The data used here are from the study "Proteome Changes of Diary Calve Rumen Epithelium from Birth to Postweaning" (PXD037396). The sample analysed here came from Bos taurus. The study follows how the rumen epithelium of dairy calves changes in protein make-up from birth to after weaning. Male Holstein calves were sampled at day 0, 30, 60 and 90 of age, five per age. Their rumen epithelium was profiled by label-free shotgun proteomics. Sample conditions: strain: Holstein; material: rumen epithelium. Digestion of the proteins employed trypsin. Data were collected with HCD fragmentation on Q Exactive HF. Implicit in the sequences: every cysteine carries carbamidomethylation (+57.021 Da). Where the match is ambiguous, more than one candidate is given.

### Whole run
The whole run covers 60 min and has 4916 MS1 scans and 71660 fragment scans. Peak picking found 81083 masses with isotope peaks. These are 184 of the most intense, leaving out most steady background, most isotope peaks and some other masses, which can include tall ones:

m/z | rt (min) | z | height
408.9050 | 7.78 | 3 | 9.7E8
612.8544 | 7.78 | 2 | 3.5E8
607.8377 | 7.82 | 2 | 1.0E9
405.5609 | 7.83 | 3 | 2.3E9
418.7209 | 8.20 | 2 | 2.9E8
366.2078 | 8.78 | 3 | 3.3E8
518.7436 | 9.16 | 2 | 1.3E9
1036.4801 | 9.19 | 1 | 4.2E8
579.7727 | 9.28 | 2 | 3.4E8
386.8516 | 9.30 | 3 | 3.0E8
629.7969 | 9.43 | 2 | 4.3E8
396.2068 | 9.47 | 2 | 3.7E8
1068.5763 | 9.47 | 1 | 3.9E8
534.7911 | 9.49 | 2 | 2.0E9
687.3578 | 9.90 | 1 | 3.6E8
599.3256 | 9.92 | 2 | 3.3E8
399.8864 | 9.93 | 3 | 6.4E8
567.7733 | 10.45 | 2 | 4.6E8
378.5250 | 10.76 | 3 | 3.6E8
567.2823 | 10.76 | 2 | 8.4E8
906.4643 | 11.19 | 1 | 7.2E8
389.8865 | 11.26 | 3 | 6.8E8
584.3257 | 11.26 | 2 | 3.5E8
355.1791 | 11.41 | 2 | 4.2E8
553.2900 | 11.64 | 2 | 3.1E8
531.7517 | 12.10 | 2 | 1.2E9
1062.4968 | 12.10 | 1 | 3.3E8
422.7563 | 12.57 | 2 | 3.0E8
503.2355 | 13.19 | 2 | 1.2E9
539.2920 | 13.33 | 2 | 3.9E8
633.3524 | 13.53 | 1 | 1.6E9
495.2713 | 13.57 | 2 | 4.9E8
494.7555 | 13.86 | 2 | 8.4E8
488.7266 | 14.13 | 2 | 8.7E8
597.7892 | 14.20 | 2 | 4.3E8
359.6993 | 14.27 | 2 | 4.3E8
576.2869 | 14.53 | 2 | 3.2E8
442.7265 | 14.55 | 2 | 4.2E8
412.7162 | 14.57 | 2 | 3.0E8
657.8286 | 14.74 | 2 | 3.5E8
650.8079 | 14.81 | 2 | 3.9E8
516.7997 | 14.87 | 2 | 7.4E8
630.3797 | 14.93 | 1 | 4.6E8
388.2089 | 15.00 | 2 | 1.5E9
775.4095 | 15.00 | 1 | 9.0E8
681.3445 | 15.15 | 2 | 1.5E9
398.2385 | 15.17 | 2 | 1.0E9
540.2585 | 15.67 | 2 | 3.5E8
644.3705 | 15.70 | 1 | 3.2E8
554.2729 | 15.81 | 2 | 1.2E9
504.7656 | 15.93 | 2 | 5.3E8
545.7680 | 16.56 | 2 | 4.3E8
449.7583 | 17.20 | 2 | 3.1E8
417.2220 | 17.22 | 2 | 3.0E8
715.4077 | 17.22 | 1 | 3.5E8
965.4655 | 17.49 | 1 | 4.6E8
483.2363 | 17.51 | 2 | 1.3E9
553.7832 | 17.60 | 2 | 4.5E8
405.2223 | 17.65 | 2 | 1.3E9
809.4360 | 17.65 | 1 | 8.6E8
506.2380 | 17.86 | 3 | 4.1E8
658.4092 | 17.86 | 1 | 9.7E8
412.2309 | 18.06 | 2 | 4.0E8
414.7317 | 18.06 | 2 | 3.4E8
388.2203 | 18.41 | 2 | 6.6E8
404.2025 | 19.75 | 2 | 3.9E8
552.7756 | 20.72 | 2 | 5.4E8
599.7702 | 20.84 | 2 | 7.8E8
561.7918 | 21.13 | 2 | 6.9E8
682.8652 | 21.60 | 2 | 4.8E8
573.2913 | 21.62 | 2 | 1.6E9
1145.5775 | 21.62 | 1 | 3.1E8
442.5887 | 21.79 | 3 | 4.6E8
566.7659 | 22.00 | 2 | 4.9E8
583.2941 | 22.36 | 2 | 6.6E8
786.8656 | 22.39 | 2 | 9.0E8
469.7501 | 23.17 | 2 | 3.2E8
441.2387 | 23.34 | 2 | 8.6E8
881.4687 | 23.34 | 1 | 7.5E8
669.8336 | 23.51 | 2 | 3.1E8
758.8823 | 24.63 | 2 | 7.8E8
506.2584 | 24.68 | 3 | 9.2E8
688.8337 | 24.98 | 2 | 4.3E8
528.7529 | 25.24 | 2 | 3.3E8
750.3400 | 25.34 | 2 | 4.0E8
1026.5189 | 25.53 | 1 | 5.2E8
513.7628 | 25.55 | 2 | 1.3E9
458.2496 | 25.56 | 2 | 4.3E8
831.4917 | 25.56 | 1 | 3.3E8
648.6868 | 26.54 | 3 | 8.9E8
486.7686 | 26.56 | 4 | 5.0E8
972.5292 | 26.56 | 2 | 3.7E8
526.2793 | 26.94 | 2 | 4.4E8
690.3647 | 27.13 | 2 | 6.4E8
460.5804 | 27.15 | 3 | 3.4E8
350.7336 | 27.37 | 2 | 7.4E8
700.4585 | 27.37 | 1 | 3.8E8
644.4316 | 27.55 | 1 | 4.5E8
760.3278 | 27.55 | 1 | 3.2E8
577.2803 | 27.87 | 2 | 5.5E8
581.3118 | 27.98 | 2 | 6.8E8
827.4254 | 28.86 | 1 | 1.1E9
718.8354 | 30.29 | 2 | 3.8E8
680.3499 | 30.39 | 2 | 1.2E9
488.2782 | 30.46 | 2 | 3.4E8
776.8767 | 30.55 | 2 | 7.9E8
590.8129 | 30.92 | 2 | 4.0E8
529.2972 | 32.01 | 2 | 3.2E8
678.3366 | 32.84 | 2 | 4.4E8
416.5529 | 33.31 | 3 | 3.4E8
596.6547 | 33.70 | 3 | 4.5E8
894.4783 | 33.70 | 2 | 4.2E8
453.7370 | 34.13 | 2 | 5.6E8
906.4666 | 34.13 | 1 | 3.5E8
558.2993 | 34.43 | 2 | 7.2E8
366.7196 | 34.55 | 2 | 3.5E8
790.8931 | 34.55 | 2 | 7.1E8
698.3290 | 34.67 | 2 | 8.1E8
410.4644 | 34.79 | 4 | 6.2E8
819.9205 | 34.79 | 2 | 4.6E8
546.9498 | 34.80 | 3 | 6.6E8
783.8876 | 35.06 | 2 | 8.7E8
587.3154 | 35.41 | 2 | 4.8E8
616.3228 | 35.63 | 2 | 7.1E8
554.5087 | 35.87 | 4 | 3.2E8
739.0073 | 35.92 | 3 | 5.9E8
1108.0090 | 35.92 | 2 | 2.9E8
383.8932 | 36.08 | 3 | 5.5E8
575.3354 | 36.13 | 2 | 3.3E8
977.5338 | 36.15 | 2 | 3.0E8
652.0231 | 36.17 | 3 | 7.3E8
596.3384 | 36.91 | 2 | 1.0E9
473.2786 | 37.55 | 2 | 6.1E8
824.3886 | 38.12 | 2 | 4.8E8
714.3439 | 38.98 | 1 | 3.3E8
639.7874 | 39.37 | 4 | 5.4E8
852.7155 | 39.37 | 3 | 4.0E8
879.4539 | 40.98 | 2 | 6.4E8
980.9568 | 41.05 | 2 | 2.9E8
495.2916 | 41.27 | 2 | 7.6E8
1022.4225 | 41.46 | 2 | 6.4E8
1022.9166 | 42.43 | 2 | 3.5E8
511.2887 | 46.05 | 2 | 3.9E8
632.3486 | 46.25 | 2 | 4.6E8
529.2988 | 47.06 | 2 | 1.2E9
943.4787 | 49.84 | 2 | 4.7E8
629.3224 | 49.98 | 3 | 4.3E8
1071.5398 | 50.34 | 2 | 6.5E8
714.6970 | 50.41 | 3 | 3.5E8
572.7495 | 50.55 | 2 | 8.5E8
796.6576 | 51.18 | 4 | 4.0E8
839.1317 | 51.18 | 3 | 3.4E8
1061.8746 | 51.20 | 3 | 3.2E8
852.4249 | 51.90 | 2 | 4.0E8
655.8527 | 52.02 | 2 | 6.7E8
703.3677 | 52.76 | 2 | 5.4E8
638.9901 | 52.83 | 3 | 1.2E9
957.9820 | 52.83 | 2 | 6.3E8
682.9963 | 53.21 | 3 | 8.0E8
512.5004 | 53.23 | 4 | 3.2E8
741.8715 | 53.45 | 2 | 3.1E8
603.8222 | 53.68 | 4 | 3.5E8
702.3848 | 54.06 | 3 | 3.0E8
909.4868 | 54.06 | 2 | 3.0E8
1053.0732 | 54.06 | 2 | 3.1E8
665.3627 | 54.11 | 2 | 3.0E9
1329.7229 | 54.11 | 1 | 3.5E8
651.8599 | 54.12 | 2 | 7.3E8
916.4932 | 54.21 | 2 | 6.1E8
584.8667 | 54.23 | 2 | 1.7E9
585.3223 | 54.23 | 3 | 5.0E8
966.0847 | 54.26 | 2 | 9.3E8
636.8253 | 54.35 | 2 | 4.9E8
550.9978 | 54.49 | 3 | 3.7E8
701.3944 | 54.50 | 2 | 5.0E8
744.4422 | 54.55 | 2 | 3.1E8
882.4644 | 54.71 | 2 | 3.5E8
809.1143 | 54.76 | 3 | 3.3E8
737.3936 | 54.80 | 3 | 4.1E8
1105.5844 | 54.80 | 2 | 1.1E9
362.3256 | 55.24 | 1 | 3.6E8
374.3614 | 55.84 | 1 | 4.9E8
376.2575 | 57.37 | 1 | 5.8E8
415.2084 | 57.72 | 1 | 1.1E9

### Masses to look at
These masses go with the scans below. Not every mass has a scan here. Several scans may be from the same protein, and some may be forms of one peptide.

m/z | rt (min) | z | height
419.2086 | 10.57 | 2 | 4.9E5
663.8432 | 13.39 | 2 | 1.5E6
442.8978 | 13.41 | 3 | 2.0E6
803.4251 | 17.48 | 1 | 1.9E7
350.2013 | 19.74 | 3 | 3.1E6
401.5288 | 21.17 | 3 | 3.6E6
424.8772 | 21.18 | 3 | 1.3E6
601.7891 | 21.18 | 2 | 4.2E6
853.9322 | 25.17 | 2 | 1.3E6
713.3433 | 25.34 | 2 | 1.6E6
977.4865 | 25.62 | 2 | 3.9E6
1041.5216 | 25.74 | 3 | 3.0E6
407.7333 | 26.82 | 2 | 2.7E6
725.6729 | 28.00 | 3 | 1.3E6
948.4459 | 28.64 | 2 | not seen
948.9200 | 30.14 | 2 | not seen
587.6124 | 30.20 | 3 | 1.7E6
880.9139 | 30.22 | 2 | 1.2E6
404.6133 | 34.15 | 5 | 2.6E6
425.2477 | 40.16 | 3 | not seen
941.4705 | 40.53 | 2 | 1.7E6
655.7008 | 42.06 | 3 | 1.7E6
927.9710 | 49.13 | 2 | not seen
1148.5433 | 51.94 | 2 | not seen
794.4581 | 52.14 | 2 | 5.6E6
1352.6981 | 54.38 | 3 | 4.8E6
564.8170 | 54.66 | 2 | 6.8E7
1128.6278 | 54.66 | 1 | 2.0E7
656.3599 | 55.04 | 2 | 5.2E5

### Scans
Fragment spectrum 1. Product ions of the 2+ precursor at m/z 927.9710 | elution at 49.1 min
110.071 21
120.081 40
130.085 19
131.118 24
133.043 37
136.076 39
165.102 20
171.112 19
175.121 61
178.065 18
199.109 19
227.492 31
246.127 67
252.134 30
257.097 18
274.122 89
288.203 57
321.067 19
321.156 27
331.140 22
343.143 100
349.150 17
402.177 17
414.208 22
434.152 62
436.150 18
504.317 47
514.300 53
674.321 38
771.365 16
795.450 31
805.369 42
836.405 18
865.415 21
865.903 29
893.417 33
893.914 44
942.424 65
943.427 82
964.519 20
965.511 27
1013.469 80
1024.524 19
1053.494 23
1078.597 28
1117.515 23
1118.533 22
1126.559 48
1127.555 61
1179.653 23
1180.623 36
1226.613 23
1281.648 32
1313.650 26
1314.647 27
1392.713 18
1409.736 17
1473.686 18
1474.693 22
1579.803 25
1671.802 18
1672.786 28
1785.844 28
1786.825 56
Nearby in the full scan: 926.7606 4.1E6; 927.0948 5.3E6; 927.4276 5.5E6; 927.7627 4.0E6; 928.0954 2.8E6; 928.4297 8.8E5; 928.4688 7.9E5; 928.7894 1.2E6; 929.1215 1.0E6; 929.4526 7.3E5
Candidate: FQDGDLTLYQSN[+0.9840]AILR
Certainty: 0.50
Next best: FQDGDLTLYQ[+0.9840]SNAILR [0.20]; none of these [0.30]
Same sequence; the site is what is uncertain.
Protein: Glutathione S-transferase P (GSTP1, P28801), if the peptide is right
Fragment ions, taking the likeliest candidate: 120.081 -> imm. F | 136.076 -> imm. Y | 175.121 -> y1 | 288.203 -> y2 | 965.511 -> y8 | 1053.494 -> b9 | 1078.597 -> y9 | 1179.653 -> y10 | 1579.803 -> y14

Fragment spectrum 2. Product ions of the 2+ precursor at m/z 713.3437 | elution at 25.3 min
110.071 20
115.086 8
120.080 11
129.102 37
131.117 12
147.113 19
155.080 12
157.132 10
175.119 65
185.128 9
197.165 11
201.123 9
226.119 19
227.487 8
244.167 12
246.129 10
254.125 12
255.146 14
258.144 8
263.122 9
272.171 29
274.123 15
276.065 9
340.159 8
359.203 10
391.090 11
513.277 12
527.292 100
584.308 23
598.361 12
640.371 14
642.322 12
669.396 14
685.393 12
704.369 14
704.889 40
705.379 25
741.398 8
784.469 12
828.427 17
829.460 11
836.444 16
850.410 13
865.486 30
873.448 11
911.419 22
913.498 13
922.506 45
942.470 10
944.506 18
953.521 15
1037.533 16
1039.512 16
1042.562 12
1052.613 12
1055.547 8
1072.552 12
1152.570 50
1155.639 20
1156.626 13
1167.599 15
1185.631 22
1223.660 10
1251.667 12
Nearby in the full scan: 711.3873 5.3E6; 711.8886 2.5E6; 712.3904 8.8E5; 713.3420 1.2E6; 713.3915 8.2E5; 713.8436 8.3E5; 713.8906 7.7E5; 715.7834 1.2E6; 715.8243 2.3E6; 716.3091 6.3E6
Candidate: LCDDGPQLPASPR
Certainty: 0.99
Protein: Vinexin (SORBS3, A0A3Q1M0U3)
Fragment ions: 175.119 -> y1 | 246.129 -> a2 | 255.146 -> y2-17 | 272.171 -> y2 | 274.123 -> b2 | 359.203 -> y3 | 391.090 -> CDD internal | 527.292 -> y5 | 640.371 -> y6 | 865.486 -> y8 | 922.506 -> y9 | 1037.533 -> y10 | 1152.570 -> y11

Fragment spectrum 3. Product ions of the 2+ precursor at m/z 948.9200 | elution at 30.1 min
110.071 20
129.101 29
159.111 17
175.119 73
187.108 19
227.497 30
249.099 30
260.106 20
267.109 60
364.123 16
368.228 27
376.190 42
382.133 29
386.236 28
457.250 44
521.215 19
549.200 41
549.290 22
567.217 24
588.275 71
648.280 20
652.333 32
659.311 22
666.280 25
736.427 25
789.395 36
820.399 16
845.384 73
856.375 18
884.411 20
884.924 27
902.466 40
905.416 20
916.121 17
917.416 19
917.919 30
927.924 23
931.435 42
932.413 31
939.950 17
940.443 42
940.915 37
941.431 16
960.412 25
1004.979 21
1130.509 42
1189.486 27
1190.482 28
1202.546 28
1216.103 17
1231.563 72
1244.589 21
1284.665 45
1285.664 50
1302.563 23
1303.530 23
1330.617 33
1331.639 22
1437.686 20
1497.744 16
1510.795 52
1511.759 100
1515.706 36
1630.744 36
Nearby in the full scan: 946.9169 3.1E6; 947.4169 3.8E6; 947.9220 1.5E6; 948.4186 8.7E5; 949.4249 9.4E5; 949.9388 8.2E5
Candidate: EHN[+0.9840]GQVTGIDWAPDSNR
Certainty: 0.99
Protein: Actin-related protein 2/3 complex subunit 1B (ARPC1B, Q58CQ2)
Fragment ions: 110.071 -> imm. H | 175.119 -> y1 | 249.099 -> b2-18 | 267.109 -> b2 | 364.123 -> b3-18 | 376.190 -> y3 | 382.133 -> b3 | 549.200 -> b5-18 | 567.217 -> b5 | 588.275 -> y5 | 648.280 -> b6-18 | 659.311 -> y6 | 666.280 -> b6 | 845.384 -> y7 | 884.411 -> y16^2+ | 960.412 -> y8 | 1130.509 -> y10 | 1231.563 -> y11 | 1330.617 -> y12 | 1515.706 -> y14 | 1630.744 -> y15

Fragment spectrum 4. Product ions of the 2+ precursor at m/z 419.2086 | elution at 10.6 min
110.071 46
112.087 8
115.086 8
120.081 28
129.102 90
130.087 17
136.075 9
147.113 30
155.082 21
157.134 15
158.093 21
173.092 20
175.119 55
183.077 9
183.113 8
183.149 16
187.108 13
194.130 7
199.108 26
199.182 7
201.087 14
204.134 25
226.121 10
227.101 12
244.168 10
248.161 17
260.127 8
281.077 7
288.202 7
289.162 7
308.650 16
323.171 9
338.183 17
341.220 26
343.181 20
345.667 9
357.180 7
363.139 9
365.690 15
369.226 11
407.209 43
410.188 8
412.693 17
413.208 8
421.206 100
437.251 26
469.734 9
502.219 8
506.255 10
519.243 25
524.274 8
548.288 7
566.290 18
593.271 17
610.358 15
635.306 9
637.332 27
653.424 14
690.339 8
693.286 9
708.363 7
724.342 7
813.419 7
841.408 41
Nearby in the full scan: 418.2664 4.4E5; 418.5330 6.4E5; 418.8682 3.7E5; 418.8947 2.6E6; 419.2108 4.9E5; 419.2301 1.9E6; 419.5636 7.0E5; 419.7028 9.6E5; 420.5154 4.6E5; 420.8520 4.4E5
Candidate: EAAEVYR
Certainty: 0.99
Protein: N-alpha-acetyltransferase 15, NatA auxiliary subunit (NAA15, A0AAA9RY84)
Fragment ions: 112.087 -> imm. R-17 | 136.075 -> imm. Y | 158.093 -> y1-17 | 173.092 -> a2 | 175.119 -> y1 | 183.077 -> b2-18 | 201.087 -> b2 | 338.183 -> y2 | 437.251 -> y3 | 548.288 -> y4-18 | 566.290 -> y4 | 637.332 -> y5 | 708.363 -> y6

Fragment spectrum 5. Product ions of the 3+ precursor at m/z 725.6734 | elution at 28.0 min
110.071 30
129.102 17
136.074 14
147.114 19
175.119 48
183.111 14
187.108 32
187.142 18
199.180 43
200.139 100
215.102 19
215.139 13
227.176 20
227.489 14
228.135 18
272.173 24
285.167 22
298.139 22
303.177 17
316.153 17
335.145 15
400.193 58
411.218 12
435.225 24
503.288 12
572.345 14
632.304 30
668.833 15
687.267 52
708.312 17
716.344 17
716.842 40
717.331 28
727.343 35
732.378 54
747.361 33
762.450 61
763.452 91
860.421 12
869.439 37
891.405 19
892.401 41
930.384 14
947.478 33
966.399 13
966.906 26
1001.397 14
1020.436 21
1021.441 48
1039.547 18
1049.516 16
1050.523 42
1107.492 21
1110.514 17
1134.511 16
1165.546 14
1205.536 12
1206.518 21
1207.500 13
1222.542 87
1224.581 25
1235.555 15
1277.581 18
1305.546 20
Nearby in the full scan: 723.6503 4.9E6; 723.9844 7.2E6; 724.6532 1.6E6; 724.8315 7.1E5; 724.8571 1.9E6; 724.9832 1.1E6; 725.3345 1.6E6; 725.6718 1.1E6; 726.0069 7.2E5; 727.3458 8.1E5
Candidate: FREEPGCCVAVHCVAGLGR selected as M+1
Certainty: 0.60
Next best: FREDPGCCIAVHCVAGLGR selected as M+1 [0.25]; none of these [0.15]
Different peptides fit this precursor.
Fragment ions, taking the likeliest candidate: 110.071 -> imm. H | 175.119 -> y1 | 435.225 -> y8^2+ | 572.345 -> y6 | 716.344 -> b6 | 732.378 -> y7 | 869.439 -> y8 | 1039.547 -> y10 | 1206.518 -> b10 | 1277.581 -> a11 | 1305.546 -> b11

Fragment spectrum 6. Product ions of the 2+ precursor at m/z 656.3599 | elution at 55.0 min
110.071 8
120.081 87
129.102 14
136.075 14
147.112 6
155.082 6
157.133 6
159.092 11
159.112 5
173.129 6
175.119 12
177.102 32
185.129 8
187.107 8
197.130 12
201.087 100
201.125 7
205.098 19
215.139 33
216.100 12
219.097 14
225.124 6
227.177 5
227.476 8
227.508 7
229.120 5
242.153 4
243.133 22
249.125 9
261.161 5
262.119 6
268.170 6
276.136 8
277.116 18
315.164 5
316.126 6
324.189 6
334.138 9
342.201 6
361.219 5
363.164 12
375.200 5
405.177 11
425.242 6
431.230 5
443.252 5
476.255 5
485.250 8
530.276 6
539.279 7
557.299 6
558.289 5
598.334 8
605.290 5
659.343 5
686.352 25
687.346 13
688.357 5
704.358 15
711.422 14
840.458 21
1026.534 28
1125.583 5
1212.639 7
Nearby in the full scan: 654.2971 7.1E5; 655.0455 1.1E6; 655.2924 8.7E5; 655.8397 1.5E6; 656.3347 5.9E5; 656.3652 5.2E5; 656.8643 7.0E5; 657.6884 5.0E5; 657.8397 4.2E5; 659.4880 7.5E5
Candidate: VSVWELLFYR
Certainty: 0.99
Protein: Epiplakin 1 (EPPK1, A0A3Q1LMV9)
Fragment ions: 120.081 -> imm. F | 136.075 -> imm. Y | 159.092 -> imm. W | 159.112 -> a2 | 175.119 -> y1 | 187.107 -> b2 | 485.250 -> y3 | 598.334 -> y4 | 711.422 -> y5 | 840.458 -> y6 | 1026.534 -> y7 | 1212.639 -> y9

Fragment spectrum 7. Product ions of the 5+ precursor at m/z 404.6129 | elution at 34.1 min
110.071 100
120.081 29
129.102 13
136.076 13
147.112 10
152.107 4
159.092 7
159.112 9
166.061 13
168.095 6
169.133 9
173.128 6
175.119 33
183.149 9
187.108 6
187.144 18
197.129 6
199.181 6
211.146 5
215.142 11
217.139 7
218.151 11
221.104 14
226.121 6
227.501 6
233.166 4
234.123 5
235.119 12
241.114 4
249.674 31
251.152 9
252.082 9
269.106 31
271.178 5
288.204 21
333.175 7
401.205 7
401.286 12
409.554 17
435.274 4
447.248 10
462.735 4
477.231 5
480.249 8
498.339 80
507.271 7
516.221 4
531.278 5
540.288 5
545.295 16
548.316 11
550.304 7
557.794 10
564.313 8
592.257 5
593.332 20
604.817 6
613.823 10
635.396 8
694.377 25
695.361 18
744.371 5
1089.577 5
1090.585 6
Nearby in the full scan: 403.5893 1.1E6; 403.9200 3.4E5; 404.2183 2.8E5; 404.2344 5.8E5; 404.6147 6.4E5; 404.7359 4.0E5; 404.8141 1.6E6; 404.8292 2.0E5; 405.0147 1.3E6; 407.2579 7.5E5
Candidate: MHPQSVLHSGYFHPLLR
Certainty: 0.99
Protein: Delta-aminolevulinic acid dehydratase (ALAD, Q58DK5)
Fragment ions: 110.071 -> imm. H | 120.081 -> imm. F | 136.076 -> imm. Y | 159.112 -> SV-28 internal | 175.119 -> y1 | 187.108 -> SV internal | 235.119 -> HP internal | 241.114 -> a2 | 249.674 -> y4^2+ | 251.152 -> LH internal | 269.106 -> b2 | 271.178 -> y2-17 | 288.204 -> y2 | 401.205 -> prec-17^5+ | 401.286 -> y3 | 409.554 -> y10^3+ | 447.248 -> y11^3+ | 498.339 -> y4 | 545.295 -> y9^2+ | 604.817 -> y10-18^2+ | 613.823 -> y10^2+ | 635.396 -> y5 | 1089.577 -> y9 | 1090.585 -> y9 13C

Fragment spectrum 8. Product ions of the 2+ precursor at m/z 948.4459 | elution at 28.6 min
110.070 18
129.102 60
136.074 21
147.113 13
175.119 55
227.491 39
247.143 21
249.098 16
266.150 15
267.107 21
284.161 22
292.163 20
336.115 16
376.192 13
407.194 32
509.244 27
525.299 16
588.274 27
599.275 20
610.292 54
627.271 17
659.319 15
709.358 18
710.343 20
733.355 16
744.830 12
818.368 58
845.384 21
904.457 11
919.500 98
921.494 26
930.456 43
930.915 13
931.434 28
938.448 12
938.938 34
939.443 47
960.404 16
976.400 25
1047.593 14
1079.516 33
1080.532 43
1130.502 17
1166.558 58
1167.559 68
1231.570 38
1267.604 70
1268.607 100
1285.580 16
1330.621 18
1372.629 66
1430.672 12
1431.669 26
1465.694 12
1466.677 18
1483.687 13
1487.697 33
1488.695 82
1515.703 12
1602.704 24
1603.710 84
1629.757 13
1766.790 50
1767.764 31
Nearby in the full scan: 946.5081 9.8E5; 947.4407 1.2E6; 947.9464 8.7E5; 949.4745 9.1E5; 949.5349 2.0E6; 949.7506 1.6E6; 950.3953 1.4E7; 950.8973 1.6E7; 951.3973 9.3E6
Against scan 3, the neutral mass is about 0.95 Da lighter. Shared peaks include that scan's y5, y6, y7, y8, y10, y11, y12 and y14.
Candidate: EHNGQVTGIDWAPDSNR
Certainty: 0.90
Protein: Actin-related protein 2/3 complex subunit 1B (ARPC1B, Q58CQ2)
Fragment ions: 110.070 -> imm. H | 175.119 -> y1 | 249.098 -> b2-18 | 267.107 -> b2 | 376.192 -> y3 | 588.274 -> y5 | 659.319 -> y6 | 845.384 -> y7 | 939.443 -> prec-18^2+ | 960.404 -> y8 | 1130.502 -> y10 | 1231.570 -> y11 | 1330.621 -> y12 | 1515.703 -> y14 | 1629.757 -> y15 | 1766.790 -> y16

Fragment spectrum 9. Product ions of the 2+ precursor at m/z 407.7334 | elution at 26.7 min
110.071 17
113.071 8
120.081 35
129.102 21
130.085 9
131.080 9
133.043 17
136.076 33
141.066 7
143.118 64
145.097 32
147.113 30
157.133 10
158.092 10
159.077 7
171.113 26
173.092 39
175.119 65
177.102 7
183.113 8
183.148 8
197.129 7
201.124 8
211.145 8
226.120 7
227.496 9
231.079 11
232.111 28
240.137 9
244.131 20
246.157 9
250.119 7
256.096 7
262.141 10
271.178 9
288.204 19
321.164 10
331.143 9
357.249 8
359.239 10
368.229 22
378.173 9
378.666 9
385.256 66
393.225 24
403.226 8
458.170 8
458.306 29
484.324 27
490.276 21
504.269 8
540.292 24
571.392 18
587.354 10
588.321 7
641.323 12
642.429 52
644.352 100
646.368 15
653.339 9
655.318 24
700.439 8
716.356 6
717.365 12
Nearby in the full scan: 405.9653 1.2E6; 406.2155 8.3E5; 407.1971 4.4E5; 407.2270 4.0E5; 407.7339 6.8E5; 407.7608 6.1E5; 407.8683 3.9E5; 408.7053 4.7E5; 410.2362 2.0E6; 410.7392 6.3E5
Candidate: GICVPIR
Certainty: 0.95
Protein: Lingual antimicrobial peptide (LAP, Q28880) (or a close relative)
Fragment ions: 133.043 -> imm. C(cam) | 143.118 -> a2 | 158.092 -> y1-17 | 171.113 -> b2 | 175.119 -> y1 | 271.178 -> y2-17 | 288.204 -> y2 | 331.143 -> b3 | 368.229 -> y3-17 | 385.256 -> y3 | 484.324 -> y4 | 644.352 -> y5

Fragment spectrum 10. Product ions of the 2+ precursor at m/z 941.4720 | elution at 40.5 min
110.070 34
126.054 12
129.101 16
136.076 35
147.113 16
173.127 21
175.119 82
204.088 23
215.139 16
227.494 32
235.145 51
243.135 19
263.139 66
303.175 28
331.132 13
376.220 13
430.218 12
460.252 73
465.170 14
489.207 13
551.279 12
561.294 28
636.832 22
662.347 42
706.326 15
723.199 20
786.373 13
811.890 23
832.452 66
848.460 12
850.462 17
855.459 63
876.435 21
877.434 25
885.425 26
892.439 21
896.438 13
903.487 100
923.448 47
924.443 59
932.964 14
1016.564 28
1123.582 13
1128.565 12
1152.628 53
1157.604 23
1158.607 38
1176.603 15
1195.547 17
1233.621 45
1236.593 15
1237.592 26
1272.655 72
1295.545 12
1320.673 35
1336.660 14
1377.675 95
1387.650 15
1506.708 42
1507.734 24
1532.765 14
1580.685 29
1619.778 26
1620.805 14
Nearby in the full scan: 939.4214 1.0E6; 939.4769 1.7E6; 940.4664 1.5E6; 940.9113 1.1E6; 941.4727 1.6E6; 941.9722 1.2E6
Candidate: VYLEGSGCIAGLTTPSTR
Certainty: 0.99
Protein: Epiplakin 1 (EPPK1, A0A3Q1LMV9)
Fragment ions: 136.076 -> imm. Y | 175.119 -> y1 | 215.139 -> LT internal | 235.145 -> a2 | 243.135 -> LE internal | 263.139 -> b2 | 376.220 -> b3 | 460.252 -> y4 | 561.294 -> y5 | 662.347 -> y6 | 832.452 -> y8 | 903.487 -> y9 | 932.964 -> prec-17^2+ | 1016.564 -> y10 | 1158.607 -> y11-18 | 1176.603 -> y11 | 1233.621 -> y12 | 1320.673 -> y13 | 1377.675 -> y14 | 1506.708 -> y15 | 1619.778 -> y16

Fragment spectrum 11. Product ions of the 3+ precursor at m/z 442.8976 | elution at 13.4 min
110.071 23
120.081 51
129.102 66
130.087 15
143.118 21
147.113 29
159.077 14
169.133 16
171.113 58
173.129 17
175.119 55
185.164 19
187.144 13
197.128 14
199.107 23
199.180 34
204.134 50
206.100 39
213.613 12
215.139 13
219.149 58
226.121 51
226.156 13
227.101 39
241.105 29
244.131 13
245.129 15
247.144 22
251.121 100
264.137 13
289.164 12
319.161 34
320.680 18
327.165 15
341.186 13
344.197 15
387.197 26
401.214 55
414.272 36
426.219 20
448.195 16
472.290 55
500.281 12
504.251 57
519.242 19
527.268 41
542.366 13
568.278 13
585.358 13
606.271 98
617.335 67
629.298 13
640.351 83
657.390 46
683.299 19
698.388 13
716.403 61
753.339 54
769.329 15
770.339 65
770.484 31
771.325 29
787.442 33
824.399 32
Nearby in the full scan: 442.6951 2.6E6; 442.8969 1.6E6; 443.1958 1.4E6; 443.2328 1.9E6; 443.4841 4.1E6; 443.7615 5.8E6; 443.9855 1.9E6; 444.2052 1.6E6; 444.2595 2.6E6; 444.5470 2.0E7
Candidate: KPFVPENNPER
Certainty: 0.90
Protein: SURF1-like protein (SURF1, A0AAA9TQL6)
Fragment ions: 120.081 -> imm. F | 175.119 -> y1 | 226.156 -> b2 | 341.186 -> b6-17^2+ | 401.214 -> y3 | 472.290 -> b4 | 568.278 -> b10-17^2+ | 629.298 -> y5 | 698.388 -> b6
Probable second peptide in the scan: VAVLSQNR (2+), giving 171.113 -> b2 | 289.164 -> y2 | 504.251 -> y4 | 617.335 -> y5 | 716.403 -> y6 | 787.442 -> y7

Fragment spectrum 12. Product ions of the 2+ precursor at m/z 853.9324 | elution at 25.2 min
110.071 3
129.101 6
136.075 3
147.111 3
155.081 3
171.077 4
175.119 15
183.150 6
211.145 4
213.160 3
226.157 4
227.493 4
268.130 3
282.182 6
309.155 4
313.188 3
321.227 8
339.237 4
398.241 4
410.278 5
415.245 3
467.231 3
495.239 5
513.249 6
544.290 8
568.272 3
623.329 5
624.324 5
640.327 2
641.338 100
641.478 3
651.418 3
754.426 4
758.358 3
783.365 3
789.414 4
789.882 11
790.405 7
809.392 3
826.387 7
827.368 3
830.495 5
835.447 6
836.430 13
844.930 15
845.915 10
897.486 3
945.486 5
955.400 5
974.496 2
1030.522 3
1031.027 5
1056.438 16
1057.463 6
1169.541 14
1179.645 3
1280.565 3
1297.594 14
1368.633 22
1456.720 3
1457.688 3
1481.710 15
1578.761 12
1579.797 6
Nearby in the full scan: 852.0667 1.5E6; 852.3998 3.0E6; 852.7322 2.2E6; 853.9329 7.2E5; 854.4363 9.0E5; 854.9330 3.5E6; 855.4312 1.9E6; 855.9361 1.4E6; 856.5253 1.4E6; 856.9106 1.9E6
Candidate: KPLAQLTEEETYER
Certainty: 0.99
Protein: Small ribosomal subunit protein uS7m (MRPS7, Q3T040)
Fragment ions: 136.075 -> imm. Y | 175.119 -> y1 | 226.157 -> b2 | 282.182 -> PLA internal | 313.188 -> LAQ internal | 321.227 -> b3-18 | 339.237 -> b3 | 410.278 -> b4 | 467.231 -> y3 | 568.272 -> y4 | 651.418 -> b6 | 758.358 -> b13-17^2+ | 789.882 -> y13^2+ | 844.930 -> prec-18^2+ | 955.400 -> y7 | 1056.438 -> y8 | 1169.541 -> y9 | 1280.565 -> y10-17 | 1297.594 -> y10 | 1368.633 -> y11 | 1481.710 -> y12 | 1578.761 -> y13

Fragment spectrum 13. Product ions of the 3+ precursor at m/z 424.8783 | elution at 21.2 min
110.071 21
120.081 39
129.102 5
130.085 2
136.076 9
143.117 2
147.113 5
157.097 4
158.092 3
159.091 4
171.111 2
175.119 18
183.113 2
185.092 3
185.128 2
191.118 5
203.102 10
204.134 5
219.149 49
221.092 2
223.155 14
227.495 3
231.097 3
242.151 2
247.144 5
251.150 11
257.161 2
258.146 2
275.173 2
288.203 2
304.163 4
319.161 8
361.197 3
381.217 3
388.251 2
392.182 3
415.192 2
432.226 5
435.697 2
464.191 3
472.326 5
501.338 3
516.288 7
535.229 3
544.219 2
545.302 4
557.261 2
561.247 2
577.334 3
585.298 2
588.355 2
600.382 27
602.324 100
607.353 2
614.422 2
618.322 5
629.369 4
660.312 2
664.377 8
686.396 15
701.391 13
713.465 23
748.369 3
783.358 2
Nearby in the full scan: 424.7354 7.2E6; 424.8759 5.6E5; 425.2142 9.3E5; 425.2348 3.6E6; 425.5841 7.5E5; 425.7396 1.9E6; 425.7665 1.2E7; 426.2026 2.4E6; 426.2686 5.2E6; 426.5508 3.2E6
Candidate: AFLASPEHMNR
Certainty: 0.25
Next best: none of these [0.75]
Protein: Glutathione S-transferase P (GSTP1, P28801), if the peptide is right
Fragment ions: 110.071 -> imm. H | 120.081 -> imm. F | 158.092 -> y1-17 | 175.119 -> y1 | 191.118 -> a2 | 392.182 -> y6^2+ | 435.697 -> y7^2+ | 557.261 -> y4 | 783.358 -> y6

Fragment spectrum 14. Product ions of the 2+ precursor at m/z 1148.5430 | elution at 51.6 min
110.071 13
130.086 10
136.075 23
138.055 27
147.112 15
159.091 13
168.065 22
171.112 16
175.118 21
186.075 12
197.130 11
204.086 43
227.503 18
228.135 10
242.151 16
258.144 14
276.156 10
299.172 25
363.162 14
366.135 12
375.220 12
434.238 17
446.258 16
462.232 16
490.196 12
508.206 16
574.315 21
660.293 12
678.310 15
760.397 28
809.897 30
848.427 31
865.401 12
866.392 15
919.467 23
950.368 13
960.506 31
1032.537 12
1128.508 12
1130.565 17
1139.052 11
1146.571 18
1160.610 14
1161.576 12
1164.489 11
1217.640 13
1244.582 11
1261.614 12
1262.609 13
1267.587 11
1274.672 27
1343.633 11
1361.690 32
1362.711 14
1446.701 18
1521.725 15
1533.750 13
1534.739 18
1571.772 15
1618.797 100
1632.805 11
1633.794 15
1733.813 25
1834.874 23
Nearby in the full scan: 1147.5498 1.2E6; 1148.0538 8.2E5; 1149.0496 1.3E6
Candidate: AVAGYTDPCSGGSLSLWQAVEK
Certainty: 0.99
Protein: Epiplakin 1 (EPPK1, A0A3Q1LMV9)
Fragment ions: 130.086 -> y1-17 | 136.075 -> imm. Y | 147.112 -> y1 | 159.091 -> imm. W | 171.112 -> b2 | 228.135 -> VAG internal | 242.151 -> b3 | 258.144 -> y2-18 | 276.156 -> y2 | 299.172 -> b4 | 375.220 -> y3 | 434.238 -> a5 | 446.258 -> y4 | 462.232 -> b5 | 574.315 -> y5 | 660.293 -> b7-18 | 678.310 -> b7 | 760.397 -> y6 | 809.897 -> y15^2+ | 960.506 -> y8 | 1160.610 -> y10 | 1217.640 -> y11 | 1274.672 -> y12 | 1361.690 -> y13 | 1521.725 -> y14 | 1618.797 -> y15 | 1733.813 -> y16 | 1834.874 -> y17

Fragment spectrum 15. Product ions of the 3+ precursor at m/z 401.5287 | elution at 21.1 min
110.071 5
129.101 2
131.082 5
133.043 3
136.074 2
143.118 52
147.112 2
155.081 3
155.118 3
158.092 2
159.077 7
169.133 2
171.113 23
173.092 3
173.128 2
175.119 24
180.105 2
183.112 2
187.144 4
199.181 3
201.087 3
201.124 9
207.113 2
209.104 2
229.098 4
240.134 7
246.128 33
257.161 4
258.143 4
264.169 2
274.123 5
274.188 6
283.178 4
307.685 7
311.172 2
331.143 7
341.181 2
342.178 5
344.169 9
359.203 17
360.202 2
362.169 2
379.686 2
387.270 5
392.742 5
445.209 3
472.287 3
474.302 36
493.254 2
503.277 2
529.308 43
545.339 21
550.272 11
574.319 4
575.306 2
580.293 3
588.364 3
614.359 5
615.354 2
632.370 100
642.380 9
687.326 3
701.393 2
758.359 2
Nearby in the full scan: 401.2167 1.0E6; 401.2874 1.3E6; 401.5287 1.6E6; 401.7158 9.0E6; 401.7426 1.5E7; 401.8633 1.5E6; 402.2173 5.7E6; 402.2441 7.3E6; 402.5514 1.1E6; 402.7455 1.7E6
Candidate: EALMAHGFGNR
Certainty: 0.90
Protein: Delta-aminolevulinic acid dehydratase (ALAD, Q58DK5)
Fragment ions: 110.071 -> imm. H | 158.092 -> y1-17 | 173.092 -> a2 | 175.119 -> y1 | 201.087 -> b2 | 344.169 -> y6^2+ | 379.686 -> y7^2+ | 445.209 -> b4 | 493.254 -> y4 | 550.272 -> y5 | 687.326 -> y6 | 758.359 -> y7
Probable second peptide in the scan: CLGIPSR (2+), giving 274.123 -> b2 | 331.143 -> b3 | 359.203 -> y3 | 472.287 -> y4 | 529.308 -> y5

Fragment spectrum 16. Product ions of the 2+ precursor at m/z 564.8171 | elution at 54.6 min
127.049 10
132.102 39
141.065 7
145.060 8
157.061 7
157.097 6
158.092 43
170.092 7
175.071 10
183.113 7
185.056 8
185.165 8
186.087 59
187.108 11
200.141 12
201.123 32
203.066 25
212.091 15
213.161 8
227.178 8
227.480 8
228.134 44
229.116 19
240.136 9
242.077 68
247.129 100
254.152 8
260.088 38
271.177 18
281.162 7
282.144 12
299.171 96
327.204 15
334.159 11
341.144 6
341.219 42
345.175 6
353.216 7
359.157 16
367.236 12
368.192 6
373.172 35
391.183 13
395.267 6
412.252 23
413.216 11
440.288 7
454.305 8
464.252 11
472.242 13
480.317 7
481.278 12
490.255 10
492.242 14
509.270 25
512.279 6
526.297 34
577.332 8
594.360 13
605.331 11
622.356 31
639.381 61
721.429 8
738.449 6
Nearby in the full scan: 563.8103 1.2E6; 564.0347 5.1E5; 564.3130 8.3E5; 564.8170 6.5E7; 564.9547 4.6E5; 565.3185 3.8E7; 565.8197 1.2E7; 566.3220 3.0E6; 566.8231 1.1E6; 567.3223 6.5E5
Candidate: NALLNLVGSDL
Certainty: 0.99
Protein: Annexin A8 (ANXA8, Q95L54)
Fragment ions: 127.049 -> GS-18 internal | 132.102 -> y1 | 145.060 -> GS internal | 157.097 -> VG internal | 158.092 -> a2 | 175.071 -> SD-28 internal | 185.056 -> SD-18 internal | 185.165 -> LV-28 internal | 186.087 -> b2 | 200.141 -> LN-28 internal | 203.066 -> SD internal | 213.161 -> LV internal | 228.134 -> LN internal | 229.116 -> y2-18 | 242.077 -> GSD-18 internal | 247.129 -> y2 | 260.088 -> GSD internal | 271.177 -> a3 | 281.162 -> b3-18 | 282.144 -> b3-17 | 299.171 -> b3 | 327.204 -> NLV internal | 334.159 -> y3 | 341.219 -> LLN internal | 359.157 -> VGSD internal | 373.172 -> y4-18 | 391.183 -> y4 | 412.252 -> b4 | 440.288 -> LNLV internal | 454.305 -> LLNL internal | 472.242 -> y5-18 | 490.255 -> y5 | 509.270 -> b5-17 | 526.297 -> b5 | 622.356 -> b6-17 | 639.381 -> b6 | 721.429 -> b7-17 | 738.449 -> b7

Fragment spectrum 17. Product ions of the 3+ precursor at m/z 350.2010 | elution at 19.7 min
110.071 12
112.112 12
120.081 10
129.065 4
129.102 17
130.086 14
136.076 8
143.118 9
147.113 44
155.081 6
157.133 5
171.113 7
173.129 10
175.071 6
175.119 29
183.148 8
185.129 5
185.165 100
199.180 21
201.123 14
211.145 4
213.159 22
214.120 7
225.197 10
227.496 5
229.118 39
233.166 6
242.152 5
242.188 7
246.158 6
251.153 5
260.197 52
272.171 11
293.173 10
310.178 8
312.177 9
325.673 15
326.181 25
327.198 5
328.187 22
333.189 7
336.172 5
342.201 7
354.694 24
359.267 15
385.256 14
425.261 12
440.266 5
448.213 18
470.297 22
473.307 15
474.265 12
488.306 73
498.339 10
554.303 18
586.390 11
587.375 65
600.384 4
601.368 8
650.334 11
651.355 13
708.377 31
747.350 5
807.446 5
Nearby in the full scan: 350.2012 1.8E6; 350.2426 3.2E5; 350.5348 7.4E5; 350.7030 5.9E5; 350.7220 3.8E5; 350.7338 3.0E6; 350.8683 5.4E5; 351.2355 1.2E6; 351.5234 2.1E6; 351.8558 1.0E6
Candidate: AGLVGPELHR
Certainty: 0.99
Protein: Epiplakin 1 (EPPK1, A0A3Q1LMV9)
Fragment ions: 110.071 -> imm. H | 129.065 -> b2 | 175.119 -> y1 | 242.152 -> b3 | 312.177 -> y2 | 326.181 -> y5^2+ | 354.694 -> y6^2+ | 425.261 -> y3 | 554.303 -> y4 | 651.355 -> y5 | 708.377 -> y6 | 807.446 -> y7

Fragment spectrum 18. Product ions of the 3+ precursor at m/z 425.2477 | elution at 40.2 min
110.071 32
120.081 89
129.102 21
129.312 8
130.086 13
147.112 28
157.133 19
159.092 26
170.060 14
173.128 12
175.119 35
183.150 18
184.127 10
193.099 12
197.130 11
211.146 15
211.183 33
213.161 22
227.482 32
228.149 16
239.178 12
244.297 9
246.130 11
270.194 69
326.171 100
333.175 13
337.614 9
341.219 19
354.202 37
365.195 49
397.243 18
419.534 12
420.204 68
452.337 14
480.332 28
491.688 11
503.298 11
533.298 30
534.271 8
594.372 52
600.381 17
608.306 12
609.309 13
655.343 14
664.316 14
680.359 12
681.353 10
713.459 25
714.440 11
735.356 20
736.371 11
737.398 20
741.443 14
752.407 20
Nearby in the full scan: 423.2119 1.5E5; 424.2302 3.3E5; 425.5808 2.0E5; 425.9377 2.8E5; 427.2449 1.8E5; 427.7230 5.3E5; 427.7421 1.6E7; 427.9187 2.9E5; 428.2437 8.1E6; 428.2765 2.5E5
Candidate: RLPLNFLSGEK
Certainty: 0.99
Protein: N-alpha-acetyltransferase 15, NatA auxiliary subunit (NAA15, A0AAA9RY84)
Fragment ions: 120.081 -> imm. F | 129.102 -> y1-18 | 130.086 -> y1-17 | 147.112 -> y1 | 175.119 -> b3-18^2+ | 184.127 -> b3^2+ | 270.194 -> b2 | 333.175 -> y3 | 420.204 -> y4 | 452.337 -> a4 | 480.332 -> b4 | 533.298 -> y5 | 594.372 -> b5 | 680.359 -> y6 | 741.443 -> b6

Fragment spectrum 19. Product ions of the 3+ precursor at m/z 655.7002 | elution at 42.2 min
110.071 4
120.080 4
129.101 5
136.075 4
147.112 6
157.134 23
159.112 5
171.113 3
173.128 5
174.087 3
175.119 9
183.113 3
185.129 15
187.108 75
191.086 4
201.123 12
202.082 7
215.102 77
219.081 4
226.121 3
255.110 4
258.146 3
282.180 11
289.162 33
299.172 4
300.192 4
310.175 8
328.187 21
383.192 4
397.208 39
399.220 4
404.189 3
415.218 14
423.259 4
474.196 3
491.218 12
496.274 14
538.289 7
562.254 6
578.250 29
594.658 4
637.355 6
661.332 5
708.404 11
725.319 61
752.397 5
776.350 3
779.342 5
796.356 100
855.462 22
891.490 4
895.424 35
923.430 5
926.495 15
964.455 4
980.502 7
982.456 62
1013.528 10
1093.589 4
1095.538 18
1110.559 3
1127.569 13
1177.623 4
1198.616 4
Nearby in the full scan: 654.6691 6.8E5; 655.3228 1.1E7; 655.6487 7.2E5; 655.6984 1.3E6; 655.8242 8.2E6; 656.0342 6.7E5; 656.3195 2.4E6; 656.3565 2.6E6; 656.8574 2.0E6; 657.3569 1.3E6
Candidate: none found

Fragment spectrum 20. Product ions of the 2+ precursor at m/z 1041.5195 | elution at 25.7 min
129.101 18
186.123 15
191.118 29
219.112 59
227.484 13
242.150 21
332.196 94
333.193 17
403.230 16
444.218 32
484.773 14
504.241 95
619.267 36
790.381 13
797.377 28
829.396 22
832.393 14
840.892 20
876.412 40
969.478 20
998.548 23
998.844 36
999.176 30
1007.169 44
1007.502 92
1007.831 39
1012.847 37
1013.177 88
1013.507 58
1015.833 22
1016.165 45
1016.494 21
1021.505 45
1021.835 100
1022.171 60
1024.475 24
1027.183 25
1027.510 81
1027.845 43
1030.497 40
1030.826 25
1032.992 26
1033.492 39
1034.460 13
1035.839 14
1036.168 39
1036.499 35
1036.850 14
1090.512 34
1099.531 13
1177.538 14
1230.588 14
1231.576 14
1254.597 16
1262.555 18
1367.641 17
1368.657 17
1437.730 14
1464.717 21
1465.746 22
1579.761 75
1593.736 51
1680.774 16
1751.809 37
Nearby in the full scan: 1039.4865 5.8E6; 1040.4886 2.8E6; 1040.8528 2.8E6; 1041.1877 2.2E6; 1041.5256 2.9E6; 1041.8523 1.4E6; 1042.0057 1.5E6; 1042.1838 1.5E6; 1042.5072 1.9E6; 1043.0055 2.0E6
Candidate: AFLASPEHMNRPINGNGKQ[+0.9840]
Certainty: 0.15
Next best: AFLASPEHMNRPIN[+0.9840]GNGKQ [0.10]; none of these [0.75]
Protein: Glutathione S-transferase P (GSTP1, P28801), if the peptide is right
Fragment ions, taking the likeliest candidate: 191.118 -> a2 | 219.112 -> b2 | 332.196 -> b3 | 403.230 -> b4 | 504.241 -> y5 | 1032.992 -> prec-17^2+ | 1033.492 -> prec-17^2+ 13C | 1254.597 -> b11 | 1464.717 -> b13

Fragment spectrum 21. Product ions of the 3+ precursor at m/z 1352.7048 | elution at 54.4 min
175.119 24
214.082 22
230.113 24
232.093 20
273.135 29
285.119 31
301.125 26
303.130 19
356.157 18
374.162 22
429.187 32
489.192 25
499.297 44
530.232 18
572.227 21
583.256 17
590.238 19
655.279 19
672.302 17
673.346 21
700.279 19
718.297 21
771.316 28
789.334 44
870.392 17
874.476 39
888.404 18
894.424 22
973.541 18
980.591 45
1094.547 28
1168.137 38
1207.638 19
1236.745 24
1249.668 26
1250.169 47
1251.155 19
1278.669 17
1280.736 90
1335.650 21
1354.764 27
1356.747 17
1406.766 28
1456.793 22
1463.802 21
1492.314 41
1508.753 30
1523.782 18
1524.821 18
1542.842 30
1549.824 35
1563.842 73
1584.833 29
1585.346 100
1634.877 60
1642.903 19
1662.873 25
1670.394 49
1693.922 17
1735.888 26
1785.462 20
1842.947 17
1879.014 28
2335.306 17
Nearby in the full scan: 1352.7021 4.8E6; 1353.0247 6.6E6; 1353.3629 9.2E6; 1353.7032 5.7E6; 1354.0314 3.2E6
Candidate: NWQTAATSLSASNLIYPIFVTDVPDDKQPIASLPGVAR
Certainty: 0.90
Protein: Delta-aminolevulinic acid dehydratase (ALAD, Q58DK5)
Fragment ions: 175.119 -> y1 | 273.135 -> a2 | 301.125 -> b2 | 429.187 -> b3 | 499.297 -> y5 | 530.232 -> b4 | 583.256 -> b5-18 | 655.279 -> b6-17 | 672.302 -> b6 | 980.591 -> y10 | 1168.137 -> y22^2+ | 1236.745 -> y12 | 1249.668 -> y23^2+ | 1250.169 -> y23^2+ 13C | 1563.842 -> y15 | 1879.014 -> y18 | 2335.306 -> y22

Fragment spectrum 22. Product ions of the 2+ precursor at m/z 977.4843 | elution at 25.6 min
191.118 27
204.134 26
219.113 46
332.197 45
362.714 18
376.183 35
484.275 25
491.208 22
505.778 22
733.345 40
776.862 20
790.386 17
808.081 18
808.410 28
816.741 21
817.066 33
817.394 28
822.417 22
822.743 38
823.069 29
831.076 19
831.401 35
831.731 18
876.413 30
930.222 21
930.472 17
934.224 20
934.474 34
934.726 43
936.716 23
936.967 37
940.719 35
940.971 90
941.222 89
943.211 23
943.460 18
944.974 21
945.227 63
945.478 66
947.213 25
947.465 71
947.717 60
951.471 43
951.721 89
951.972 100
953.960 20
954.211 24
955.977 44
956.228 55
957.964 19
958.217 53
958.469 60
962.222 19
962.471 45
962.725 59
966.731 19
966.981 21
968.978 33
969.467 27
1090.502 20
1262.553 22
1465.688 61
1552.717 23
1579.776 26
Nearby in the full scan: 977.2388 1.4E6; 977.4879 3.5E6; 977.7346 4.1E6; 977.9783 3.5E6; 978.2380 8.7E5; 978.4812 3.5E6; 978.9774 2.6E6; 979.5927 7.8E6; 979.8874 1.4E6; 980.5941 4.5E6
Candidate: no confident match

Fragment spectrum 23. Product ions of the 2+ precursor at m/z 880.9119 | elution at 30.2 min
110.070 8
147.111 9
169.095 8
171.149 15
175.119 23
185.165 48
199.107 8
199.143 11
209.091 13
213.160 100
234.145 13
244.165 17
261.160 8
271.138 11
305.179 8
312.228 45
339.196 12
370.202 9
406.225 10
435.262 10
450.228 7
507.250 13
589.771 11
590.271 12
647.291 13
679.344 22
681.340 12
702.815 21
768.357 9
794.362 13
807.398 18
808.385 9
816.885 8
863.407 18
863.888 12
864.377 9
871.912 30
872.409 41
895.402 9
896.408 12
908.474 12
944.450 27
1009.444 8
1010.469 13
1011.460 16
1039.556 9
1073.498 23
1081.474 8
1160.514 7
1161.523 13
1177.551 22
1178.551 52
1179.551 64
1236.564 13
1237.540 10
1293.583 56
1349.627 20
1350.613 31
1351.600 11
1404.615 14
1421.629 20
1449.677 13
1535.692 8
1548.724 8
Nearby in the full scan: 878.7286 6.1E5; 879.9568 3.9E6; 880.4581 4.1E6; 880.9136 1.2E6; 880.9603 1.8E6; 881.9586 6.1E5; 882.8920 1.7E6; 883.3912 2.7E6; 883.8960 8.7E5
Candidate: EPIQGYEHNEEFLR
Certainty: 0.99
Protein: Multifunctional methyltransferase subunit TRM112-like protein (TRMT112, Q2KIA2)
Fragment ions: 110.070 -> imm. H | 175.119 -> y1 | 199.107 -> a2 | 209.091 -> b2-18 | 450.228 -> b4-18 | 507.250 -> b5-18 | 647.291 -> y10^2+ | 702.815 -> y11-17^2+ | 807.398 -> y6 | 871.912 -> prec-18^2+ | 872.409 -> prec-17^2+ | 944.450 -> y7 | 1073.498 -> y8 | 1236.564 -> y9 | 1293.583 -> y10 | 1404.615 -> y11-17 | 1421.629 -> y11

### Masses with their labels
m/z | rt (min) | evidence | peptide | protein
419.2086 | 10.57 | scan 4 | EAAEVYR | NAA15
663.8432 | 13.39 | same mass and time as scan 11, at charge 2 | KPFVPENNPER | SURF1
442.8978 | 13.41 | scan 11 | KPFVPENNPER | SURF1
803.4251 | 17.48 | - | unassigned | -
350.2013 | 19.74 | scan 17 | AGLVGPELHR | EPPK1
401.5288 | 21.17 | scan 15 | EALMAHGFGNR | ALAD
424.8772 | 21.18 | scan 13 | AFLASPEHMNR (only a guess) | GSTP1, if the peptide is right
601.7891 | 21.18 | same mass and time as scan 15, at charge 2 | EALMAHGFGNR | ALAD
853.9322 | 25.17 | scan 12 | KPLAQLTEEETYER | MRPS7
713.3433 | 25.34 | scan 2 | LCDDGPQLPASPR | SORBS3
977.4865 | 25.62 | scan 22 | unassigned | -
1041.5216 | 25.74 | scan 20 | AFLASPEHMNRPINGNGKQ[+0.9840] (only a guess) | GSTP1, if the peptide is right
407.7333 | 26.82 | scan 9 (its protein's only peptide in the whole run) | GICVPIR | LAP (or a close relative) (rests on one peptide)
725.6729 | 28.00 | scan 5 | FREEPGCCVAVHCVAGLGR selected as M+1 (uncertain) | -
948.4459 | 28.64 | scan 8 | EHNGQVTGIDWAPDSNR | ARPC1B
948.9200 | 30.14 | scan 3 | EHN[+0.9840]GQVTGIDWAPDSNR | ARPC1B
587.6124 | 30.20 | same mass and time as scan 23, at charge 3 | EPIQGYEHNEEFLR | TRMT112
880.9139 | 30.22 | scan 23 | EPIQGYEHNEEFLR | TRMT112
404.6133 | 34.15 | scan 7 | MHPQSVLHSGYFHPLLR | ALAD
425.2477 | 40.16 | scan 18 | RLPLNFLSGEK | NAA15
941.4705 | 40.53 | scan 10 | VYLEGSGCIAGLTTPSTR | EPPK1
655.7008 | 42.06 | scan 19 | unassigned | -
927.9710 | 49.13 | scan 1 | FQDGDLTLYQSN[+0.9840]AILR (uncertain) | GSTP1, if the peptide is right
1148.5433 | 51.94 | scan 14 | AVAGYTDPCSGGSLSLWQAVEK | EPPK1
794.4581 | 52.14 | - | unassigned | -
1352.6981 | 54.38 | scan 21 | NWQTAATSLSASNLIYPIFVTDVPDDKQPIASLPGVAR | ALAD
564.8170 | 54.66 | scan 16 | NALLNLVGSDL | ANXA8
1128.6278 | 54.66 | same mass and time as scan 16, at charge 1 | NALLNLVGSDL | ANXA8
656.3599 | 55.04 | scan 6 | VSVWELLFYR | EPPK1

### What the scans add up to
- Scans 4 and 18: 2 peptides of N-alpha-acetyltransferase 15, NatA auxiliary subunit (NAA15, A0AAA9RY84). These scans cover residues 386-396 and 910-916 of its 957 residues.
- Scans 6, 10, 14 and 17: 4 peptides of Epiplakin 1 (EPPK1, A0A3Q1LMV9). These scans cover residues 344-353, 1322-1343, 1889-1906 and 2450-2459 of its 3449 residues.
- Scans 7, 15 and 21: 3 peptides of Delta-aminolevulinic acid dehydratase (ALAD, Q58DK5). These scans cover residues 1-55 and 180-190 of its 329 residues.